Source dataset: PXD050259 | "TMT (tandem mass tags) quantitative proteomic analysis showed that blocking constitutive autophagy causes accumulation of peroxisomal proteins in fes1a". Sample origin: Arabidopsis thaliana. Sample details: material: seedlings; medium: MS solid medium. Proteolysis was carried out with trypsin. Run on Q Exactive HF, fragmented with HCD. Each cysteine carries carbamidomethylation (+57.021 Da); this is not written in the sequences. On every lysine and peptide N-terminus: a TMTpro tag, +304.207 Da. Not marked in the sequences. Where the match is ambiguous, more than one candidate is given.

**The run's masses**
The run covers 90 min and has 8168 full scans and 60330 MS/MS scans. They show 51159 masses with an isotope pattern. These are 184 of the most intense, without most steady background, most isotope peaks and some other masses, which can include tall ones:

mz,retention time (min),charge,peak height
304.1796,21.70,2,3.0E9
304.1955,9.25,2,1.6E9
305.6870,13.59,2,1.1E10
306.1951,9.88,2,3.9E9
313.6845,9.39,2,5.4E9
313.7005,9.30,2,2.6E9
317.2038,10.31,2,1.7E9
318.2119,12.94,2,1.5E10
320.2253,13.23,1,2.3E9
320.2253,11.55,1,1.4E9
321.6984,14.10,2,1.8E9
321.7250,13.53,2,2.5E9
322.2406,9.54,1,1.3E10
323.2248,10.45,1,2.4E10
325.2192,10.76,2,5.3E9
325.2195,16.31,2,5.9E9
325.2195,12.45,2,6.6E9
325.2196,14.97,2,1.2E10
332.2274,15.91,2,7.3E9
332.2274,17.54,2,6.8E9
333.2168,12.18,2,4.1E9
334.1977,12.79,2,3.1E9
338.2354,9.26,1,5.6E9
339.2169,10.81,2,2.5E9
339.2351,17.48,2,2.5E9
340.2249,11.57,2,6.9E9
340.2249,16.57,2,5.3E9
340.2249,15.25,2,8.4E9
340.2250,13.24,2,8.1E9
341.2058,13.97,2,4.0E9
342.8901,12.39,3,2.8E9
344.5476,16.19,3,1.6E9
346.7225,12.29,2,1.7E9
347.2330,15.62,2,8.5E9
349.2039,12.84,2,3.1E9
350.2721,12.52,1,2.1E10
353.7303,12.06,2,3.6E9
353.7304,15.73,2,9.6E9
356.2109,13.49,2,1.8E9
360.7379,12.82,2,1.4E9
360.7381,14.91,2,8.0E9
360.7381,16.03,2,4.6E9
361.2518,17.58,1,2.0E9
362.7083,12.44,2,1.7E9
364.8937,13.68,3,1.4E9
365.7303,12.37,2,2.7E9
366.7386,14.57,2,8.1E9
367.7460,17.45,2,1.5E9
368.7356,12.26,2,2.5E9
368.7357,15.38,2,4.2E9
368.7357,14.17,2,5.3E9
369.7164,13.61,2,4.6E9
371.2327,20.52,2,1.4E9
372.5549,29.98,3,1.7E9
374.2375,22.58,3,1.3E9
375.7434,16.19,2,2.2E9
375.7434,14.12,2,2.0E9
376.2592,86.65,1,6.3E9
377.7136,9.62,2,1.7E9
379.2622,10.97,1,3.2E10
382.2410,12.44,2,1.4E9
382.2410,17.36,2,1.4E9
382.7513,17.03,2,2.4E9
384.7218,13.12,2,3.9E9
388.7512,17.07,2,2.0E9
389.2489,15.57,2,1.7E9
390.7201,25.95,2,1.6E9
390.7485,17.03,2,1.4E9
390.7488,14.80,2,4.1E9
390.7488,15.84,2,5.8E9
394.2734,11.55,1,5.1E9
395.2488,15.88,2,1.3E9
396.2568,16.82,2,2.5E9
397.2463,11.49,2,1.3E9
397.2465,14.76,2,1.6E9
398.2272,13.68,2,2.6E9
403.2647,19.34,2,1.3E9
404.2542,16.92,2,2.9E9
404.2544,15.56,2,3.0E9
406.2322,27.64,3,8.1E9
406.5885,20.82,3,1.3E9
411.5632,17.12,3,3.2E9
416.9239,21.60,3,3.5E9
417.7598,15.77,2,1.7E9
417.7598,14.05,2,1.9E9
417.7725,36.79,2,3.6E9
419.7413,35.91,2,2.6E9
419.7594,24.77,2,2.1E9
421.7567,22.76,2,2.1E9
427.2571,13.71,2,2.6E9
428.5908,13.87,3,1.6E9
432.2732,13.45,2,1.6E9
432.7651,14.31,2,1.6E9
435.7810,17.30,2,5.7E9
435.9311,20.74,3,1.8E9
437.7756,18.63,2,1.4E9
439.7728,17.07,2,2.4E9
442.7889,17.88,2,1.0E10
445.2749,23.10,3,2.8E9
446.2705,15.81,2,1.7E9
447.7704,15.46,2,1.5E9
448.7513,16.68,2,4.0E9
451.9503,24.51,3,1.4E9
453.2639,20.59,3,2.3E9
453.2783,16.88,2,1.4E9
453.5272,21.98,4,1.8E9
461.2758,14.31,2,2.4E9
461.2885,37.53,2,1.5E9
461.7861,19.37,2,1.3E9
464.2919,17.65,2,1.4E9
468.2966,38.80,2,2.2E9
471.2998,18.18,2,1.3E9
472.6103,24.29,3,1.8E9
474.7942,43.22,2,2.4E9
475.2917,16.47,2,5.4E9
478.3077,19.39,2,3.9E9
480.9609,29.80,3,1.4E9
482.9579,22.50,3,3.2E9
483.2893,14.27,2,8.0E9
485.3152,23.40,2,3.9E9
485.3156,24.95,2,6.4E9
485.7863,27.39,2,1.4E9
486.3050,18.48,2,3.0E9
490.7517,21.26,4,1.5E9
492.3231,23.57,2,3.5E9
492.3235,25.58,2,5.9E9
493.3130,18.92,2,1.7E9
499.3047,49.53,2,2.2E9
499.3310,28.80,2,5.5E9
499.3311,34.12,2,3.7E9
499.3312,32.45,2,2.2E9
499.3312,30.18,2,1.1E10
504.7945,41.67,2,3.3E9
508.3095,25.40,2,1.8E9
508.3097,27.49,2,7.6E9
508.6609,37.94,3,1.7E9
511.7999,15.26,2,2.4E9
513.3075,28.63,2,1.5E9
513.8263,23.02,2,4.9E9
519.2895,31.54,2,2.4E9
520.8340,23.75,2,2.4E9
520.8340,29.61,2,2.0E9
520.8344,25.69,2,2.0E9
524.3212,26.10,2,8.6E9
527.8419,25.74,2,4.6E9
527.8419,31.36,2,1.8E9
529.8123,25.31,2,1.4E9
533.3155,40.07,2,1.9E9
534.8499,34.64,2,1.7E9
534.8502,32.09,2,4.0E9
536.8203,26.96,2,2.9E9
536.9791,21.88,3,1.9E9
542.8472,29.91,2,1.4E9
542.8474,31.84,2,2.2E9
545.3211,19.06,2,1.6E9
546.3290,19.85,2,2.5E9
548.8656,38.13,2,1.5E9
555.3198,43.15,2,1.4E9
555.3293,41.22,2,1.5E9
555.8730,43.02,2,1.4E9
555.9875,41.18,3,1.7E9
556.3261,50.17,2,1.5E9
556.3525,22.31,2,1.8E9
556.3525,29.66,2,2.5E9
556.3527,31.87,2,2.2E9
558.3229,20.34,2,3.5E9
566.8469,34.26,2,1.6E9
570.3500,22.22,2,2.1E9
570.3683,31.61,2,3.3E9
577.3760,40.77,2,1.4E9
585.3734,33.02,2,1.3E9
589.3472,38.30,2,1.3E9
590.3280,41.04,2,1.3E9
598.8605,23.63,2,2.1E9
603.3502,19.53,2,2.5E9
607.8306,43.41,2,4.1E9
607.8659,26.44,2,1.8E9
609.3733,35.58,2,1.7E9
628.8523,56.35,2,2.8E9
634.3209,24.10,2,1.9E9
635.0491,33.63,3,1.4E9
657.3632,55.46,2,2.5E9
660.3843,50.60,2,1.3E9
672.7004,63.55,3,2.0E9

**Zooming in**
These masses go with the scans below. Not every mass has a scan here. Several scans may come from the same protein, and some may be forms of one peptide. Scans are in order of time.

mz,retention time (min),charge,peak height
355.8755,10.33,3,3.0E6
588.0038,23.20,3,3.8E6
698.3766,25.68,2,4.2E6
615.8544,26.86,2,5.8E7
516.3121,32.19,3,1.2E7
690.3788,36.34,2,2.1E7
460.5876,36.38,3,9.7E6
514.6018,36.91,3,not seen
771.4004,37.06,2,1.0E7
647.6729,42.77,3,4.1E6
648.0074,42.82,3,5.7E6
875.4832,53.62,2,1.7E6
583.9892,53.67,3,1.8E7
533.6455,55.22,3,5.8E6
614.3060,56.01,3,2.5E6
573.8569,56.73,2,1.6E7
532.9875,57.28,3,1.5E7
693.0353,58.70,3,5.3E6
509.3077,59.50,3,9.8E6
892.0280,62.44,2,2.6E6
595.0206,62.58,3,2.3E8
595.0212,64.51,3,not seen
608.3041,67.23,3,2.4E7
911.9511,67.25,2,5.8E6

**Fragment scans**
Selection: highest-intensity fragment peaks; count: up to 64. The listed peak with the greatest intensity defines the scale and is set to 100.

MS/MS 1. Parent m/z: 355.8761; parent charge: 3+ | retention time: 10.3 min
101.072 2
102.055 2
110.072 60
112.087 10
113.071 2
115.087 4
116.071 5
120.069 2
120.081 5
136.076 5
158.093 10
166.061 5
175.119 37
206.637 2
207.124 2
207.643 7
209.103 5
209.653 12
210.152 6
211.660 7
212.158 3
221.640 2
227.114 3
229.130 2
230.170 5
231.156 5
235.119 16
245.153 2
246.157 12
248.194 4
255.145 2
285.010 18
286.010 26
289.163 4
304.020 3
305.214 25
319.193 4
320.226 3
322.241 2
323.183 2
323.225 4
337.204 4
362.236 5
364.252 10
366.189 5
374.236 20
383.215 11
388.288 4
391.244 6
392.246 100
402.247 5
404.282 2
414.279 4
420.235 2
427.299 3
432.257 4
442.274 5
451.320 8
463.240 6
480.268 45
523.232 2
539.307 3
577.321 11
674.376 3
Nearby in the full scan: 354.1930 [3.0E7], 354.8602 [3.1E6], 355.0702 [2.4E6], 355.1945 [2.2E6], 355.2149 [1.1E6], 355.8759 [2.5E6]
Explained peaks: 392.246 (b1) | 110.072 (imm(H)) | 480.268 (y4) | 175.119 (y1) | 305.214 (cleaved tag) | 235.119 (int(PH)) | 246.157 (y2) | 577.321 (y5) | 383.215 (y3) | 112.087 (imm(R-NH3)) | 364.252 (a1) | 158.093 (y1-NH3) | 463.240 (y4-NH3) | 209.103 (int(HA)) | 366.189 (y3-NH3) | 289.163 (y5++) | 674.376 (y6) | 207.124 (int(PH-CO)) | 229.130 (y2-NH3)
Peptide: SPPPHAR
Conf.: confident
Protein: Uncharacterized protein At2g20950 (At2g20950, Q9SKR6)

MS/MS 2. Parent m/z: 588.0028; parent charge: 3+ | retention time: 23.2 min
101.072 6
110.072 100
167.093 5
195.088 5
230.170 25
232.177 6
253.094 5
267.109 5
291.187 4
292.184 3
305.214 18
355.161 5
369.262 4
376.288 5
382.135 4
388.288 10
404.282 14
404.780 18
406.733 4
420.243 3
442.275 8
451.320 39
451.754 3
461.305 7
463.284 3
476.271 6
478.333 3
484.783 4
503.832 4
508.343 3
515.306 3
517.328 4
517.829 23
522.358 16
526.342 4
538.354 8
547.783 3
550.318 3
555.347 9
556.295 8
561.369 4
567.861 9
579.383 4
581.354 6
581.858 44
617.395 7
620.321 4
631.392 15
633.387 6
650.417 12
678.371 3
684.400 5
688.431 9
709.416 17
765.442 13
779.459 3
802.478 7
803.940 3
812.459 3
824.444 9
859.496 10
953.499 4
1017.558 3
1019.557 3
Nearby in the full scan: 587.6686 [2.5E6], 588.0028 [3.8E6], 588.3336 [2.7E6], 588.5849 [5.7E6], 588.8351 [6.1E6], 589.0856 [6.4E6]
Explained peaks: 110.072 (imm(H)) | 451.320 (y1) | 305.214 (cleaved tag) | 522.358 (y2) | 404.282 (b1) | 765.442 (y4) | 650.417 (y3) | 859.496 (b6) | 688.431 (b4) | 556.295 (b8++) | 802.478 (b5) | 461.305 (b2) | 633.387 (y3-NH3) | 101.072 (imm(Q)) | 167.093 (int(GH-CO)) | 376.288 (a1) | 253.094 (int(HD)) | 195.088 (int(GH)) | 561.369 (a3) | 620.321 (b9++) | 451.754 (y5++) | 547.783 (b8-NH3++)
Peptide: VGQVNGHDQAK as its M+1 isotope
Conf.: confident
Protein: Probable polyamine oxidase 5 (PAO5, Q9SU79)

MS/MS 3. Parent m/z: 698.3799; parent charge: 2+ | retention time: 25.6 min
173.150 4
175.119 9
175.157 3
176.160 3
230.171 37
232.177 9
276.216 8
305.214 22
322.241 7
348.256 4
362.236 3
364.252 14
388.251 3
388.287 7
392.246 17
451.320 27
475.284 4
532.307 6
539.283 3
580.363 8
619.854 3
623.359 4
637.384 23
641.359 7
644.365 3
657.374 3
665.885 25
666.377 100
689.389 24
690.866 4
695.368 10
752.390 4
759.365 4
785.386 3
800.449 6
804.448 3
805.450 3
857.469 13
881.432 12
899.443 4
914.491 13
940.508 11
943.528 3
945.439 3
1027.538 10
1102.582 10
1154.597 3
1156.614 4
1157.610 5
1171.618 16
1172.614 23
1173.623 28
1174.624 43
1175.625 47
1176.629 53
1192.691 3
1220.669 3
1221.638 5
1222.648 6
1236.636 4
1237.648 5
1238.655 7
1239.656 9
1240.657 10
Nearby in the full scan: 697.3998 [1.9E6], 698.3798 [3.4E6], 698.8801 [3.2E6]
Explained peaks: 666.377 (parent-CH4SO++) | 451.320 (y1) | 637.384 (y3) | 305.214 (cleaved tag) | 392.246 (b1) | 364.252 (a1) | 857.469 (y5) | 881.432 (b6-CH4SO) | 940.508 (y6-CH4SO) | 695.368 (b4-CH4SO) | 580.363 (y2) | 800.449 (y4) | 532.307 (b3-CH4SO) | 475.284 (b2-CH4SO) | 759.365 (b4) | 752.390 (b5-CH4SO) | 539.283 (b2) | 945.439 (b6)
Peptide: SM(+15.99)GYGEK
Conf.: fairly confident
Protein: Alanine aminotransferase 1, mitochondrial (ALAAT1, F4I7I0)

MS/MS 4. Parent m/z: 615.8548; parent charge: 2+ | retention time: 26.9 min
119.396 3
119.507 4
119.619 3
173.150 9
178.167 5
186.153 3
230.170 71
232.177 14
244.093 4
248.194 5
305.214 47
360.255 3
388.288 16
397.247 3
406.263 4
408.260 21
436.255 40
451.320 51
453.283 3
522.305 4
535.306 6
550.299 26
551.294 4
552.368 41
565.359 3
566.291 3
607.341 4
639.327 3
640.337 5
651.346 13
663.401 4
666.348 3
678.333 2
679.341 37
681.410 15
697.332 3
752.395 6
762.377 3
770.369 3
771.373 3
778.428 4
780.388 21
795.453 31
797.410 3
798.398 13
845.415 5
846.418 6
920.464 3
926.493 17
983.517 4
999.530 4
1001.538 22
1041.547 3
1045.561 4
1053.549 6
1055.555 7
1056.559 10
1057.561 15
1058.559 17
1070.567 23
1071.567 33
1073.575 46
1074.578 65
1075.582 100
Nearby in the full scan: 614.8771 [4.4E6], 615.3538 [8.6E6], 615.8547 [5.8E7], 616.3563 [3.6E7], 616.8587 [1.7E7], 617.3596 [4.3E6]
Explained peaks: nothing assigned
Peptide: unassigned

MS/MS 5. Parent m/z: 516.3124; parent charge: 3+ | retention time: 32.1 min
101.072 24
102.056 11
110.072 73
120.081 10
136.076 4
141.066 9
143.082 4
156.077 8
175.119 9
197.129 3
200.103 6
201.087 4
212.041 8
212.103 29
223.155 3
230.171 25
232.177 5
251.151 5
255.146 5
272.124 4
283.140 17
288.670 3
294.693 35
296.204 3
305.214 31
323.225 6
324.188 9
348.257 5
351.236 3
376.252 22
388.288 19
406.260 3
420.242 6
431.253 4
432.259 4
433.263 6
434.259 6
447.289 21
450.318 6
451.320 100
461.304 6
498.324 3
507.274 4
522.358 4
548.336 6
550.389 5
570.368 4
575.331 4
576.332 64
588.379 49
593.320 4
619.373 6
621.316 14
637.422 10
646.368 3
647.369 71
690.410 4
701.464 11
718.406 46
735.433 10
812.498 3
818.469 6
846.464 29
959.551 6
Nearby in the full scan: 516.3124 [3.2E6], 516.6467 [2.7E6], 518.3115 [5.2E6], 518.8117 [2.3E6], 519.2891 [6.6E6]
Explained peaks: 451.320 (y1) | 110.072 (imm(H)) | 647.369 (b4) | 576.332 (b3) | 588.379 (y2) | 718.406 (b5) | 294.693 (y2++) | 305.214 (cleaved tag) | 846.464 (b6) | 101.072 (imm(Q)) | 376.252 (b1) | 447.289 (b2) | 102.056 (imm(E)) | 701.464 (y3) | 818.469 (a6) | 548.336 (a3) | 200.103 (int(AQ)) | 619.373 (a4) | 959.551 (b7) | 348.257 (a1) | 251.151 (int(LH)) | 272.124 (int(AEA)) | 201.087 (int(AE)) | 690.410 (a5) | 143.082 (int(AA)) | 570.368 (y2-H2O) | 223.155 (int(LH-CO)) | 351.236 (y3++) | 812.498 (y4-NH3)
Peptide: AAEAAQLHK
Conf.: confident
Protein: Uncharacterized protein (AXX17_At5g05610, A0A178UFW7)

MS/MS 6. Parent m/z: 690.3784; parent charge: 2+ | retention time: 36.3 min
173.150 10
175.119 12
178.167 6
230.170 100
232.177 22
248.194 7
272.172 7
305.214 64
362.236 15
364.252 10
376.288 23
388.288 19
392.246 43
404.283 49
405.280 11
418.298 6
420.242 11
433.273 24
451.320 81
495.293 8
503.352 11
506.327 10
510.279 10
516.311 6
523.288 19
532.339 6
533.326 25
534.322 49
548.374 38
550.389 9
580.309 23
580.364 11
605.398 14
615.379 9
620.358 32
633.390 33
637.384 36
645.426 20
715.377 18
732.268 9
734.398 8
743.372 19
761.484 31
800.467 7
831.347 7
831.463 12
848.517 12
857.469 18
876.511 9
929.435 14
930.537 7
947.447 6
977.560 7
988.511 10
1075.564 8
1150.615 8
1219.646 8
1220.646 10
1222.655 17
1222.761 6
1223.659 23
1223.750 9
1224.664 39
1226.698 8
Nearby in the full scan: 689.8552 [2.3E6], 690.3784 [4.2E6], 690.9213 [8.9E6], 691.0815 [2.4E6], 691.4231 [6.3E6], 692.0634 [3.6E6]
Compared with scan 3, the neutral mass is about 16.00 Da lighter. The peaks in common include scan 3's b1, y1, y2, y3 and y5. Shifted by that mass: scan 3's b2 to 523.288, b4 to 743.372, b6 to 929.435.
Explained peaks: 451.320 (y1) | 305.214 (cleaved tag) | 392.246 (b1) | 637.384 (y3) | 620.358 (y3-NH3) | 580.309 (b3) | 743.372 (b4) | 523.288 (b2) | 715.377 (a4) | 857.469 (y5) | 929.435 (b6) | 580.364 (y2) | 988.511 (y6) | 364.252 (a1) | 495.293 (a2)
Peptide: SMGYGEK
Conf.: confident
Protein: Alanine aminotransferase 1, mitochondrial (ALAAT1, F4I7I0)

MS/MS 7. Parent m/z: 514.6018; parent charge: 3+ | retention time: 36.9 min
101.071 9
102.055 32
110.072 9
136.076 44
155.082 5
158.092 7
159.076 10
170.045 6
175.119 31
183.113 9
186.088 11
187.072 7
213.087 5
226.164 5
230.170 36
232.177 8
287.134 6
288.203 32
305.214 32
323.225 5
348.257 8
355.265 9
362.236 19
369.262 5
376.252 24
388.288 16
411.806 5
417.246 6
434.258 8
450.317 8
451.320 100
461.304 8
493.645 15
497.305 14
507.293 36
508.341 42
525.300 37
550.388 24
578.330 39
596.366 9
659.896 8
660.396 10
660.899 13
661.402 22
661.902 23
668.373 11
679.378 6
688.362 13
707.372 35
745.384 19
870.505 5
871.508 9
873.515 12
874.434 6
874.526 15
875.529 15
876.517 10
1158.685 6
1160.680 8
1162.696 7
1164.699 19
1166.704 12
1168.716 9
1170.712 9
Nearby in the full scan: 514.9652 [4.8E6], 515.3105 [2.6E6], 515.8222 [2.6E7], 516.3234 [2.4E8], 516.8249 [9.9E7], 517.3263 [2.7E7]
Explained peaks: 451.320 (y1) | 136.076 (imm(Y)) | 508.341 (y2) | 525.300 (b2) | 507.293 (b2-H2O) | 305.214 (cleaved tag) | 102.055 (imm(E)) | 745.384 (b4) | 362.236 (b1) | 497.305 (a2) | 688.362 (b3) | 668.373 (y3) | 874.434 (b5) | 226.164 (y1++)
Peptide: GYYGECGK
Conf.: confident
Protein: Alanine aminotransferase 1, mitochondrial (ALAAT1, F4I7I0) (or a close relative)

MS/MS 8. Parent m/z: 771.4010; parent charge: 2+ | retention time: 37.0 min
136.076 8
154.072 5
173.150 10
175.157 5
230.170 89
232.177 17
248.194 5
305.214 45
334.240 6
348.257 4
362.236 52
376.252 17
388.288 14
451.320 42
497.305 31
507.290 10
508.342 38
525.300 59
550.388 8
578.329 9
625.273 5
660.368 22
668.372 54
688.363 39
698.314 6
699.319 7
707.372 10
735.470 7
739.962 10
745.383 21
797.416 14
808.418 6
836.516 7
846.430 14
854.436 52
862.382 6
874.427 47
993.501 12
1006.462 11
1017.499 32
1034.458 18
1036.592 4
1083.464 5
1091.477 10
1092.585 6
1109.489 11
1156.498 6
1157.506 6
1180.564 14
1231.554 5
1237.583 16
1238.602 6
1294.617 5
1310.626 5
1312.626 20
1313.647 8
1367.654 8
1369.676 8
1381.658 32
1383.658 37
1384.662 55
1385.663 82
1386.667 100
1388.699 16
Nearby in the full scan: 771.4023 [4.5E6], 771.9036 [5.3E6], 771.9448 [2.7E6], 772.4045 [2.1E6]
The same neutral mass as scan 7, in a different charge state and at about the same time. The peaks in common include scan 7's b1, b2, b3, b4, b5, y1, y2 and y3.
Explained peaks: 525.300 (b2) | 668.372 (y3) | 362.236 (b1) | 854.436 (y5) | 874.427 (b5) | 305.214 (cleaved tag) | 451.320 (y1) | 688.363 (b3) | 508.342 (y2) | 1017.499 (y6) | 497.305 (a2) | 660.368 (a3) | 745.383 (b4) | 1034.458 (b6) | 846.430 (a5) | 797.416 (y4) | 1180.564 (y7) | 1006.462 (a6) | 1091.477 (b7) | 507.290 (b2-H2O) | 136.076 (imm(Y)) | 334.240 (a1)
Peptide: GYYGECGK
Conf.: confident
Protein: Alanine aminotransferase 1, mitochondrial (ALAAT1, F4I7I0) (or a close relative)

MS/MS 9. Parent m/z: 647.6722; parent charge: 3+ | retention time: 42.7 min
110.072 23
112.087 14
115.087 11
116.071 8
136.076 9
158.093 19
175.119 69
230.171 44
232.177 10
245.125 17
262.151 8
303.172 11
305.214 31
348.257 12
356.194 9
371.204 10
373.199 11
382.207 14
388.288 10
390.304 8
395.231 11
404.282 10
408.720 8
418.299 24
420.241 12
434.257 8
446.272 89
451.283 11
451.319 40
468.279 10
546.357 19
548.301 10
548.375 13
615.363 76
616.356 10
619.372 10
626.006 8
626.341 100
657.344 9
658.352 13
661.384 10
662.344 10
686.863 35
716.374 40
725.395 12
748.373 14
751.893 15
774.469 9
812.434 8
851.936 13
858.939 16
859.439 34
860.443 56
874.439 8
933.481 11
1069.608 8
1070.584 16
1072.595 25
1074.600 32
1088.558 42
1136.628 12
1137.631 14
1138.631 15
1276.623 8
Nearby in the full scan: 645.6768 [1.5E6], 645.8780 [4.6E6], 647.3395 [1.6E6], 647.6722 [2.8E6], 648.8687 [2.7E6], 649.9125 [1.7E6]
Explained peaks: 626.341 (parent-CH4SO+++) | 446.272 (y4) | 175.119 (y1) | 1088.558 (y10) | 305.214 (cleaved tag) | 158.093 (y1-NH3) | 245.125 (y2-NH3) | 748.373 (b11++) | 112.087 (imm(R-NH3)) | 658.352 (y12++) | 933.481 (b6-NH3) | 451.283 (a2) | 662.344 (y6) | 262.151 (y2)
Peptide: SSM(+15.99)ARPESLTDALSR
Conf.: fairly confident
Protein: PRA1 family protein B1 (PRA1B1, Q9LYN0)

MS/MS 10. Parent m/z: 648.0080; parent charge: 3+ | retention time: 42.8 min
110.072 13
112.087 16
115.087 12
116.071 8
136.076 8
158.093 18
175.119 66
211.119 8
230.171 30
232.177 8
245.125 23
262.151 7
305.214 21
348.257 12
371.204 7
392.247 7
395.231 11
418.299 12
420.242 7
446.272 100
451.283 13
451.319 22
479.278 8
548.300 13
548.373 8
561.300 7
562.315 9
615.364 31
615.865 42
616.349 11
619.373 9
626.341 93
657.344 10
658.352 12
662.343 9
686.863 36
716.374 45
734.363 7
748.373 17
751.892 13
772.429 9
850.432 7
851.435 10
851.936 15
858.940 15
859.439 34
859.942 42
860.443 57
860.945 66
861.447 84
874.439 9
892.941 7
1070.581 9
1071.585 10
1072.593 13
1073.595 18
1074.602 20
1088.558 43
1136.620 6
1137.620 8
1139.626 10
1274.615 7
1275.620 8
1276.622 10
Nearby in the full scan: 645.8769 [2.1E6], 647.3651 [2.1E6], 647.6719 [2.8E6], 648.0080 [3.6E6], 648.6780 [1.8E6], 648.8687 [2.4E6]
Explained peaks: 446.272 (y4) | 626.341 (parent-CH4SO+++) | 175.119 (y1) | 1088.558 (y10) | 245.125 (y2-NH3) | 305.214 (cleaved tag) | 158.093 (y1-NH3) | 748.373 (b11++) | 112.087 (imm(R-NH3)) | 451.283 (a2) | 658.352 (y12++) | 562.315 (b3-CH4SO) | 662.343 (y6) | 479.278 (b2) | 561.300 (y5) | 392.247 (b1) | 262.151 (y2)
Peptide: SSM(+15.99)ARPESLTDALSR as its M+1 isotope
Conf.: confident
Protein: PRA1 family protein B1 (PRA1B1, Q9LYN0)

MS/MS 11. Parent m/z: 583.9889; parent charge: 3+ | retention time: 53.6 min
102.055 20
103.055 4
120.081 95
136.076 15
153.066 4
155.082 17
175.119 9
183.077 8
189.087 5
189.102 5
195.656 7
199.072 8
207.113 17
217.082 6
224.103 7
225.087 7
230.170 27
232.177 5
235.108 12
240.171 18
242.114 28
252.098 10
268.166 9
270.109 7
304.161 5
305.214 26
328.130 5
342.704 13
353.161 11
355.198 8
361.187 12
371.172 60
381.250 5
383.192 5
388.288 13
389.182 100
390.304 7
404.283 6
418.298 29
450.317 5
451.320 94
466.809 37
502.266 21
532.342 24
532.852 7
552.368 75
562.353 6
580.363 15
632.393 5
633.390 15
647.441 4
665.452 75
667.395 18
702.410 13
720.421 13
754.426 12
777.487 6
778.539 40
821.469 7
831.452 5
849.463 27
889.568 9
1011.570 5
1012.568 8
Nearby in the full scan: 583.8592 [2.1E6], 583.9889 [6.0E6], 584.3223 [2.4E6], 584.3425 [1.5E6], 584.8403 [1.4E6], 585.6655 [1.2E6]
Explained peaks: 120.081 (imm(F)) | 451.320 (y1) | 418.298 (b1) | 849.463 (b5) | 305.214 (cleaved tag) | 532.342 (b2) | 102.055 (imm(E)) | 667.395 (y3) | 580.363 (y2) | 633.390 (b3) | 720.421 (b4) | 702.410 (b4-H2O) | 754.426 (y4) | 390.304 (a1) | 821.469 (a5) | 562.353 (y2-H2O) | 831.452 (b5-H2O)
Peptide: INTSEFSSEK
Conf.: confident
Protein: Probable polyamine oxidase 5 (PAO5, Q9SU79)

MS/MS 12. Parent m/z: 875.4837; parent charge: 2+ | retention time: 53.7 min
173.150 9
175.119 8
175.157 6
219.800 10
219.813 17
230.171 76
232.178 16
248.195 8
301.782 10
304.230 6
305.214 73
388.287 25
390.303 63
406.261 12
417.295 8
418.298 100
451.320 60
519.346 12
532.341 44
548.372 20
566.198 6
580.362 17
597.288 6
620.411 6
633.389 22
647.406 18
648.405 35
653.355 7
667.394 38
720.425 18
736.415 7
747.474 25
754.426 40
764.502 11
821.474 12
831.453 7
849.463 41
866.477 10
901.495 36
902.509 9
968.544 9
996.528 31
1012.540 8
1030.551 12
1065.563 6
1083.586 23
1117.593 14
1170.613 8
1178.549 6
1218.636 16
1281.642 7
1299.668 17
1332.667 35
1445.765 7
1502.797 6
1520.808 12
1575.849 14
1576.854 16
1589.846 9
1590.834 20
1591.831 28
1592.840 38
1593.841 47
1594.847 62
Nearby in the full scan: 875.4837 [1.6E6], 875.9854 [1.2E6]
Same neutral mass as scan 11, at another charge and at about the same time. Recurring here: that scan's b2, b3, b4, b5, y1, y2, y3 and y4.
Explained peaks: 418.298 (b1) | 305.214 (cleaved tag) | 390.303 (a1) | 451.320 (y1) | 532.341 (b2) | 849.463 (b5) | 754.426 (y4) | 667.394 (y3) | 901.495 (y5) | 1332.667 (y9) | 996.528 (b6) | 633.389 (b3) | 720.425 (b4) | 580.362 (y2) | 821.474 (a5) | 866.477 (parent-H2O++) | 968.544 (a6) | 736.415 (y4-H2O) | 831.453 (b5-H2O) | 1065.563 (b7-H2O)
Peptide: INTSEFSSEK
Conf.: confident
Protein: Probable polyamine oxidase 5 (PAO5, Q9SU79)

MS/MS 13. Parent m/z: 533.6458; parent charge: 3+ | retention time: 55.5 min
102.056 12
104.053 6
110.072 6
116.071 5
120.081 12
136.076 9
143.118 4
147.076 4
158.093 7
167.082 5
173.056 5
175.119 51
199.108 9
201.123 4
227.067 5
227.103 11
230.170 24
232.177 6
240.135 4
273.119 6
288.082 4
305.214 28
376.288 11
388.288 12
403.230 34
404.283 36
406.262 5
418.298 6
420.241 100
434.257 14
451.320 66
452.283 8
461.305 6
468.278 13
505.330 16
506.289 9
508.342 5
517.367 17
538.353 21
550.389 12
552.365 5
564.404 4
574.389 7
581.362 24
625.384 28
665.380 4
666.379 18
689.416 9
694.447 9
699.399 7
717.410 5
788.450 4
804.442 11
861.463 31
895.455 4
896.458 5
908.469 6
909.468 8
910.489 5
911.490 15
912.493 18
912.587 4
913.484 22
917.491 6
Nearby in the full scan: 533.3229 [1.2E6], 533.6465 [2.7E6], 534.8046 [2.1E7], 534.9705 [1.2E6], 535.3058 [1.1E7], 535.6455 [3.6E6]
Explained peaks: 451.320 (y1) | 404.283 (b1) | 861.463 (b6) | 625.384 (y3) | 305.214 (cleaved tag) | 538.353 (y2) | 517.367 (b2) | 376.288 (a1) | 804.442 (b5) | 689.416 (b4) | 574.389 (b3) | 288.082 (int(GDD))
Peptide: VLGDDGLSSK
Conf.: confident
Protein: UDP-glycosyltransferase 72B2 (UGT72B2, Q8W4C2)

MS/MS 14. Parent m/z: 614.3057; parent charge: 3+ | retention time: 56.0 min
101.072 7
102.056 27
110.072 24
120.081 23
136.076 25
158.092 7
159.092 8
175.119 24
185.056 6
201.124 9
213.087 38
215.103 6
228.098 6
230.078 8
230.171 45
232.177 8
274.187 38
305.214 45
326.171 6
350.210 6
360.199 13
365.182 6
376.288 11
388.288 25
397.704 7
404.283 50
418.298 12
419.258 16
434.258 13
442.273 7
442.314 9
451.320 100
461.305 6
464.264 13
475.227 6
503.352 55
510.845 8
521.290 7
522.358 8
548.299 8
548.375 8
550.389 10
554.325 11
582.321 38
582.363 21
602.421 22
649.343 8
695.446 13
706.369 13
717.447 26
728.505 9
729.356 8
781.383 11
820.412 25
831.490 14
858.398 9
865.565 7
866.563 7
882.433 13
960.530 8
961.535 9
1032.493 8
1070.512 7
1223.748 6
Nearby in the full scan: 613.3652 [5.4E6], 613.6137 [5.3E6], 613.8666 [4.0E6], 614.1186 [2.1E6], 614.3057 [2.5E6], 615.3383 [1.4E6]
Explained peaks: 305.214 (cleaved tag) | 582.321 (b3) | 274.187 (y2) | 102.056 (imm(E)) | 136.076 (imm(Y)) | 175.119 (y1) | 120.081 (imm(F)) | 419.258 (b2) | 882.433 (y8) | 781.383 (y7) | 554.325 (a3) | 858.398 (b5) | 729.356 (b4) | 158.092 (y1-NH3)
Peptide: GGYM(+15.99)EVTGFTSDVR as its M+2 isotope
Conf.: confident
Protein: Alanine aminotransferase 1, mitochondrial (ALAAT1, F4I7I0) (or a close relative)

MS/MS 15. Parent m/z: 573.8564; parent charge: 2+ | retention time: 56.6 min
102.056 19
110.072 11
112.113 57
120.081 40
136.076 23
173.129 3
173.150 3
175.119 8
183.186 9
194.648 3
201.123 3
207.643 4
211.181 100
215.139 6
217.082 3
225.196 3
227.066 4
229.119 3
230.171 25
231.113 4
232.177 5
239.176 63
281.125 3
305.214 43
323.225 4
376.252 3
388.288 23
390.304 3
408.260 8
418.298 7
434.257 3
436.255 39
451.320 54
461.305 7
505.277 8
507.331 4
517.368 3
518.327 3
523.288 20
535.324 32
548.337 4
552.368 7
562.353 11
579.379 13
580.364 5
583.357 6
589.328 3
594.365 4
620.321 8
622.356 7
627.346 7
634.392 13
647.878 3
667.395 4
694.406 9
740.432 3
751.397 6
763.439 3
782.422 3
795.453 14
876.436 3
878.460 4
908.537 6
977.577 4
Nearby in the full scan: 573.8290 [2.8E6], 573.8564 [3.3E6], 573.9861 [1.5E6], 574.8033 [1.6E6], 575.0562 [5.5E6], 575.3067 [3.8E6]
Explained peaks: nothing assigned
Peptide: none found

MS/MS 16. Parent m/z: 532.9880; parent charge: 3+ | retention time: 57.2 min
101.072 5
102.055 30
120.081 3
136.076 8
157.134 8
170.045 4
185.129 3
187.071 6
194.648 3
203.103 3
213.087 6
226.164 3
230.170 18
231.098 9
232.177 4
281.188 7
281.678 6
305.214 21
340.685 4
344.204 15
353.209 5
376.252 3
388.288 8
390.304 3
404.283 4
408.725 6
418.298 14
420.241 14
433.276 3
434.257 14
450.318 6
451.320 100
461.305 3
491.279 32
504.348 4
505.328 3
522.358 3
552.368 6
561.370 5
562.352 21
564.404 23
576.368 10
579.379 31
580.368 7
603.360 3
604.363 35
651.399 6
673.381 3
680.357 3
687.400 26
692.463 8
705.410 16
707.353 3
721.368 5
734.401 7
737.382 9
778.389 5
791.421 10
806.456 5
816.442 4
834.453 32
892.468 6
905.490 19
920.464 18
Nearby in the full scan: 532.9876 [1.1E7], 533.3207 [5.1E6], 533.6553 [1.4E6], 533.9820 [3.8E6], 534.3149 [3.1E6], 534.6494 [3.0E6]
Explained peaks: 451.320 (y1) | 604.363 (b3) | 834.453 (b5) | 491.279 (b2) | 579.379 (y2) | 102.055 (imm(E)) | 687.400 (b4-H2O) | 562.352 (y2-NH3) | 305.214 (cleaved tag) | 905.490 (b6) | 705.410 (b4) | 434.257 (b1) | 576.368 (a3) | 231.098 (int(TE)) | 157.134 (int(AL-CO)) | 692.463 (y3) | 213.087 (int(TE-H2O)) | 281.678 (y2-NH3++) | 561.370 (y2-H2O) | 806.456 (a5) | 101.072 (imm(Q)) | 816.442 (b5-H2O) | 226.164 (y1++) | 203.103 (int(TE-CO)) | 185.129 (int(AL))
Peptide: EGITEALQK
Conf.: confident
Protein: D-2-hydroxyglutarate dehydrogenase, mitochondrial (D2HGDH, O23240)

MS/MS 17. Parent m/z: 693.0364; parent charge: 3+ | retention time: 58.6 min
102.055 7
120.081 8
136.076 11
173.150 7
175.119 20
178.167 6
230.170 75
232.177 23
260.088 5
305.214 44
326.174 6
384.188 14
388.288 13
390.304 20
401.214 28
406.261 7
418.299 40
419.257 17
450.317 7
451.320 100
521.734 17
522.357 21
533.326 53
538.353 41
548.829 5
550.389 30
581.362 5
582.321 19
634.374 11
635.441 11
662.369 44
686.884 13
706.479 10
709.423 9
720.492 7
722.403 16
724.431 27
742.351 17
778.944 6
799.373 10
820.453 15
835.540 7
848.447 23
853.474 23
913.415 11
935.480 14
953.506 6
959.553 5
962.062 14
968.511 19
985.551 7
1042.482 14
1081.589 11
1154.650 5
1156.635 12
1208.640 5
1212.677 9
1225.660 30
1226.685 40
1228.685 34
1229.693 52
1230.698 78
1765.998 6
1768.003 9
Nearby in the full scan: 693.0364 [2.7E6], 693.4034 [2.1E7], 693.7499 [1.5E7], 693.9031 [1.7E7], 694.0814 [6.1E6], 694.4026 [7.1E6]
Explained peaks: 451.320 (y1) | 305.214 (cleaved tag) | 550.389 (y2) | 582.321 (b2) | 419.257 (b1) | 742.351 (b3) | 913.415 (b5) | 136.076 (imm(Y)) | 799.373 (b4) | 720.492 (y4) | 102.055 (imm(E))
Peptide: NYCGNELSDGLVK
Conf.: confident
Protein: Phosphoribosylaminoimidazole-succinocarboxamide synthase, chloroplastic (PUR7, P38025)

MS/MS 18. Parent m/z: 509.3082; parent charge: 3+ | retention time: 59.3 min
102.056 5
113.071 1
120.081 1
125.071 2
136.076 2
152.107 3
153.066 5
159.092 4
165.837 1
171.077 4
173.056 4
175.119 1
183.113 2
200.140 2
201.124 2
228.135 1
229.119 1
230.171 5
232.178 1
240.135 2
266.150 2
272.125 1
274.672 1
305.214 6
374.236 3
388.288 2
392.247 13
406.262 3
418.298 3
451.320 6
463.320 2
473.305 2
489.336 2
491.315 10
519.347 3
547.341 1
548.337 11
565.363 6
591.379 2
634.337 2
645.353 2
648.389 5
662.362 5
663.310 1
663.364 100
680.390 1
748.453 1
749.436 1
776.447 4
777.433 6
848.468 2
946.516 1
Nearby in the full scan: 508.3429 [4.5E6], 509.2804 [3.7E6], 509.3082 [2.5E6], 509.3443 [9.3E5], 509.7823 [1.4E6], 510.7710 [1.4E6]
Explained peaks: 548.337 (y2-NH3) | 565.363 (y2) | 777.433 (b4) | 451.320 (y1) | 305.214 (cleaved tag) | 648.389 (b3) | 102.056 (imm(E)) | 519.347 (b2) | 406.262 (b1) | 848.468 (b5) | 274.672 (y2-NH3++) | 749.436 (a4)
Peptide: TLEEALNK
Conf.: confident
Protein: Alanine aminotransferase 1, mitochondrial (ALAAT1, F4I7I0)

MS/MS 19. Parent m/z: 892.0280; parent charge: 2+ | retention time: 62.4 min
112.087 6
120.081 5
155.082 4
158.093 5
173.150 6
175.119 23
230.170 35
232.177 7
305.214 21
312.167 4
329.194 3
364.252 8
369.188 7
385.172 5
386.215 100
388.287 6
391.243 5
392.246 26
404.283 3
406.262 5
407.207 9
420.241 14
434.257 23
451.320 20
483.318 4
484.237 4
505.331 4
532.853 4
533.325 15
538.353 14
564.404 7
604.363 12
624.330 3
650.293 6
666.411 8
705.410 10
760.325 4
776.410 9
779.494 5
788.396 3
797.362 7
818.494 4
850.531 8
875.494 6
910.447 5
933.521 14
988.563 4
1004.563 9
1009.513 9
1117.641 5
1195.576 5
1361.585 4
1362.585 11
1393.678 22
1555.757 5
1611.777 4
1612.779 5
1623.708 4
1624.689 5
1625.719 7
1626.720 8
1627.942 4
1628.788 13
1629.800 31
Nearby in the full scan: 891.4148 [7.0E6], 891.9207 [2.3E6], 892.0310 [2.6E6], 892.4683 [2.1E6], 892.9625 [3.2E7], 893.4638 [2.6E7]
Explained peaks: 434.257 (b1) | 305.214 (cleaved tag) | 451.320 (y1) | 533.325 (b2) | 933.521 (b6) | 538.353 (y2) | 604.363 (b3) | 705.410 (b4) | 1004.563 (b7) | 666.411 (y3) | 850.531 (y5) | 1117.641 (b8) | 779.494 (y4) | 406.262 (a1) | 818.494 (b5) | 505.331 (a2)
Peptide: EVATLDALQSK
Conf.: confident
Protein: Large ribosomal subunit protein eL27x (RPL27C, P51419)
Probable co-eluting peptide: SPTGEVIFGGETMR [z=2] - 175.119 (y1) | 407.207 (y3) | 650.293 (y6) | 776.410 (b5) | 797.362 (y7) | 910.447 (y8) | 988.563 (b7) | 1009.513 (y9) | 1195.576 (y11) | 1393.678 (y13)

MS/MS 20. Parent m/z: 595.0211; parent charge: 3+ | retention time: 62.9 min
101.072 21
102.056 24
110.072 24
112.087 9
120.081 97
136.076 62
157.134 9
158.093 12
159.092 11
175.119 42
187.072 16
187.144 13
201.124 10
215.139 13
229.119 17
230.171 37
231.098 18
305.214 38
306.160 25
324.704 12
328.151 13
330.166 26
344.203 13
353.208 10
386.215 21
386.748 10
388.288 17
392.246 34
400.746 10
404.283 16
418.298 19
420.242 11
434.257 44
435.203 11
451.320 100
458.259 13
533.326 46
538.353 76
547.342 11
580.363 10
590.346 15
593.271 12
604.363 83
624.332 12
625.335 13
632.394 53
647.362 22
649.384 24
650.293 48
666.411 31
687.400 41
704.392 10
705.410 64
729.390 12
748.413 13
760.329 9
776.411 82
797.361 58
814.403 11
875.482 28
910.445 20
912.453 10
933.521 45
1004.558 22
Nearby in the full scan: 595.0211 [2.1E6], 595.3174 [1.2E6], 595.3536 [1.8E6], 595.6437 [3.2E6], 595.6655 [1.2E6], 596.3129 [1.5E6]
Same neutral mass as scan 19, at another charge and at about the same time. Recurring here: scan 19's b2, b3, b4, b6, b7, y1, y2 and y3.
Explained peaks: 451.320 (y1) | 604.363 (b3) | 538.353 (y2) | 705.410 (b4) | 533.326 (b2) | 933.521 (b6) | 434.257 (b1) | 687.400 (b4-H2O) | 305.214 (cleaved tag) | 666.411 (y3) | 330.166 (int(TLD)) | 649.384 (y3-NH3) | 102.056 (imm(E)) | 1004.558 (b7) | 101.072 (imm(Q)) | 590.346 (y8++) | 324.704 (y3-H2O++)
Peptide: EVATLDALQSK
Conf.: confident
Protein: Large ribosomal subunit protein eL27x (RPL27C, P51419)

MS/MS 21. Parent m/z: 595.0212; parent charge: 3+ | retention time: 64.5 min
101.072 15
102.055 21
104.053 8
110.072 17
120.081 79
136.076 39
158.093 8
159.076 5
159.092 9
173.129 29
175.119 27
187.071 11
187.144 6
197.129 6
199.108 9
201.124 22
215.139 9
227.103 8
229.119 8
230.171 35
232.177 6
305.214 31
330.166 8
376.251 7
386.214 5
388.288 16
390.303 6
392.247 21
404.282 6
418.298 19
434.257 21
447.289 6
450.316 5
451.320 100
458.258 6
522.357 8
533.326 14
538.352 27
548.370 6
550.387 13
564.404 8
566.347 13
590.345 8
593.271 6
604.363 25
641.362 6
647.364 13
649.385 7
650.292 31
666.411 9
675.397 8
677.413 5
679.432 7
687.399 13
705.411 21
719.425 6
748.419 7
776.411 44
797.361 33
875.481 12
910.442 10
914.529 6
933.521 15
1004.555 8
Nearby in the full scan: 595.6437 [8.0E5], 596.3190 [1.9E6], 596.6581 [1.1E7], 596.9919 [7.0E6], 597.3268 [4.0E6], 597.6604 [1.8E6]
The same precursor as scan 20, but 2 min later. Recurring here: that scan's b3, b4, b6, b7, y1, y2, y3 and y8++.
Explained peaks: 451.320 (y1) | 305.214 (cleaved tag) | 538.352 (y2) | 604.363 (b3) | 102.055 (imm(E)) | 705.411 (b4) | 434.257 (b1) | 101.072 (imm(Q)) | 933.521 (b6) | 533.326 (b2) | 687.399 (b4-H2O) | 666.411 (y3) | 675.397 (y10++) | 590.345 (y8++) | 330.166 (int(TLD)) | 1004.555 (b7) | 649.385 (y3-NH3) | 677.413 (a4)
Peptide: EVATLDALQSK
Conf.: confident
Protein: Large ribosomal subunit protein eL27x (RPL27C, P51419)
Probable co-eluting peptide: SPTGEVIFGGETMR [z=3] - 175.119 (y1) | 593.271 (y5) | 647.364 (b4) | 650.292 (y6) | 776.411 (b5) | 797.361 (y7) | 875.481 (b6) | 910.442 (y8)

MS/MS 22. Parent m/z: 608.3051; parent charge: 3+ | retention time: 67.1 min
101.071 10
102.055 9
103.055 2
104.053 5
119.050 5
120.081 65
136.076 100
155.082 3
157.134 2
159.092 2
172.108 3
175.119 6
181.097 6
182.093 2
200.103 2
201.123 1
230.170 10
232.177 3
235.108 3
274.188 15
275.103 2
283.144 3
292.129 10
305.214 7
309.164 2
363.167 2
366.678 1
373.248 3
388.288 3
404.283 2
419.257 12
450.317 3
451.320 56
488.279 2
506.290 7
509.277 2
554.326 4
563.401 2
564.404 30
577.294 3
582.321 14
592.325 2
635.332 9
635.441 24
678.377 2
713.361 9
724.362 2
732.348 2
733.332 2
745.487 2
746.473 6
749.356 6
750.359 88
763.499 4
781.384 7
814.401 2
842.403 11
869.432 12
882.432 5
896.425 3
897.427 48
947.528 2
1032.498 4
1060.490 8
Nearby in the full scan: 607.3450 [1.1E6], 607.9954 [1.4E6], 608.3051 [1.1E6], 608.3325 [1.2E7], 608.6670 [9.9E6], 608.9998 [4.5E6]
Explained peaks: 136.076 (imm(Y)) | 120.081 (imm(F)) | 274.188 (y2) | 582.321 (b3) | 419.257 (b2) | 842.403 (b5) | 102.055 (imm(E)) | 713.361 (b4) | 305.214 (cleaved tag) | 781.384 (y7) | 175.119 (y1) | 104.053 (imm(M)) | 882.432 (y8) | 554.326 (a3) | 577.294 (y5) | 724.362 (y6)
Peptide: GGYMEVTGFTSDVR
Conf.: confident
Protein: Alanine aminotransferase 1, mitochondrial (ALAAT1, F4I7I0) (or a close relative)
Probable co-eluting peptide: NSEDFYQALK [z=3] - 451.320 (y1) | 506.290 (b2) | 564.404 (y2) | 635.332 (b3) | 635.441 (y3) | 750.359 (b4) | 763.499 (y4) | 897.427 (b5) | 1060.490 (b6)

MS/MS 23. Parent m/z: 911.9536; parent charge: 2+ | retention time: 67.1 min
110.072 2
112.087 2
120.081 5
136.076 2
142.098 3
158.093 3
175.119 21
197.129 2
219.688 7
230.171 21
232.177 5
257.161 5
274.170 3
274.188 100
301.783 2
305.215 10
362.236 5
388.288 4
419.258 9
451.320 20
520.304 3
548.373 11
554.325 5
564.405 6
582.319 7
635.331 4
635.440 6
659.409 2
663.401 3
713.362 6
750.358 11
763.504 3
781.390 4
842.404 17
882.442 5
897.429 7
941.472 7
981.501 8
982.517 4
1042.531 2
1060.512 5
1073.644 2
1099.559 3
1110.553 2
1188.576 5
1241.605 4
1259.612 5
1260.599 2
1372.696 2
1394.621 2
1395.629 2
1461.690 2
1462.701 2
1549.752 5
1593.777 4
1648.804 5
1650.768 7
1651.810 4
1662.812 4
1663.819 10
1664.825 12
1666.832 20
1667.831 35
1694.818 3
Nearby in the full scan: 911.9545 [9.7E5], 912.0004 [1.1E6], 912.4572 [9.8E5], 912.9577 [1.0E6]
The same neutral mass as scan 22, at another charge and at about the same time. Shared peaks include scan 22's b2, b3, b4, b5, y1, y2, y7 and y8.
Explained peaks: 274.188 (y2) | 175.119 (y1) | 842.404 (b5) | 305.215 (cleaved tag) | 419.258 (b2) | 981.501 (y9) | 582.319 (b3) | 941.472 (b6) | 713.362 (b4) | 257.161 (y2-NH3) | 120.081 (imm(F)) | 1648.804 (b13) | 554.325 (a3) | 362.236 (b1) | 882.442 (y8) | 781.390 (y7) | 1241.605 (y11) | 158.093 (y1-NH3) | 1099.559 (b8) | 112.087 (imm(R-NH3)) | 136.076 (imm(Y)) | 1462.701 (y13 M+1) | 1110.553 (y10) | 1461.690 (y13) | 1042.531 (b7)
Peptide: GGYMEVTGFTSDVR
Conf.: confident
Protein: Alanine aminotransferase 1, mitochondrial (ALAAT1, F4I7I0) (or a close relative)

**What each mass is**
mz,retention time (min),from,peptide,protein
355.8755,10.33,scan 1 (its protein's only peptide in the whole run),SPPPHAR,Uncharacterized protein At2g20950 (Q9SKR6) (rests on one peptide)
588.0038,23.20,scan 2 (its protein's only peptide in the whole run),VGQVNGHDQAK as its M+1 isotope,PAO5 (rests on one peptide)
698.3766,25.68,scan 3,SM(+15.99)GYGEK,ALAAT1
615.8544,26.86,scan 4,unlabelled,-
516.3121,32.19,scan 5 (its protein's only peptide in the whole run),AAEAAQLHK,Uncharacterized protein (A0A178UFW7) (rests on one peptide)
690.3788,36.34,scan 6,SMGYGEK,ALAAT1
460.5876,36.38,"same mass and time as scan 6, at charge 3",SMGYGEK,ALAAT1
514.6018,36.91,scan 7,GYYGECGK,ALAAT1 (or a close relative)
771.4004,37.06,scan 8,GYYGECGK,ALAAT1 (or a close relative)
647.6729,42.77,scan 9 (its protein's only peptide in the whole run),SSM(+15.99)ARPESLTDALSR,PRA1B1 (rests on one peptide)
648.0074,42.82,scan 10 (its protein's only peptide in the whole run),SSM(+15.99)ARPESLTDALSR as its M+1 isotope,PRA1B1 (rests on one peptide)
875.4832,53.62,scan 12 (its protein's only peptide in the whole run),INTSEFSSEK,PAO5 (rests on one peptide)
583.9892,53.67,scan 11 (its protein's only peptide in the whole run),INTSEFSSEK,PAO5 (rests on one peptide)
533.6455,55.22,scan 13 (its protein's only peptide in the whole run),VLGDDGLSSK,UGT72B2 (rests on one peptide)
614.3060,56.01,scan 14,GGYM(+15.99)EVTGFTSDVR as its M+2 isotope,ALAAT1 (or a close relative)
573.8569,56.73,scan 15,unlabelled,-
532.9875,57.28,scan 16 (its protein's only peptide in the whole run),EGITEALQK,D2HGDH (rests on one peptide)
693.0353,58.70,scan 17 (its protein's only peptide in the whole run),NYCGNELSDGLVK,PUR7 (rests on one peptide)
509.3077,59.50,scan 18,TLEEALNK,ALAAT1
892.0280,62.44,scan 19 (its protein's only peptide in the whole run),EVATLDALQSK,RPL27C (rests on one peptide)
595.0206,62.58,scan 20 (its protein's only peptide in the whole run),EVATLDALQSK,RPL27C (rests on one peptide)
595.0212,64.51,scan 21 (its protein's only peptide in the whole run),EVATLDALQSK,RPL27C (rests on one peptide)
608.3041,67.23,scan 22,GGYMEVTGFTSDVR,ALAAT1 (or a close relative)
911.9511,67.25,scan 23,GGYMEVTGFTSDVR,ALAAT1 (or a close relative)

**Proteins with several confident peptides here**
- Scans 2, 11 and 12: 2 peptides of Probable polyamine oxidase 5 (PAO5, Q9SU79). These scans cover residues 46-55 and 480-490 of its 533 residues.
- Scans 3, 6, 7, 8, 14, 18, 22 and 23: 4 peptides of Alanine aminotransferase 1, mitochondrial (ALAAT1, F4I7I0). These scans cover residues 342-348, 361-368, 370-383 and 438-445 of its 543 residues. 2 of the peptides could also come from a close relative.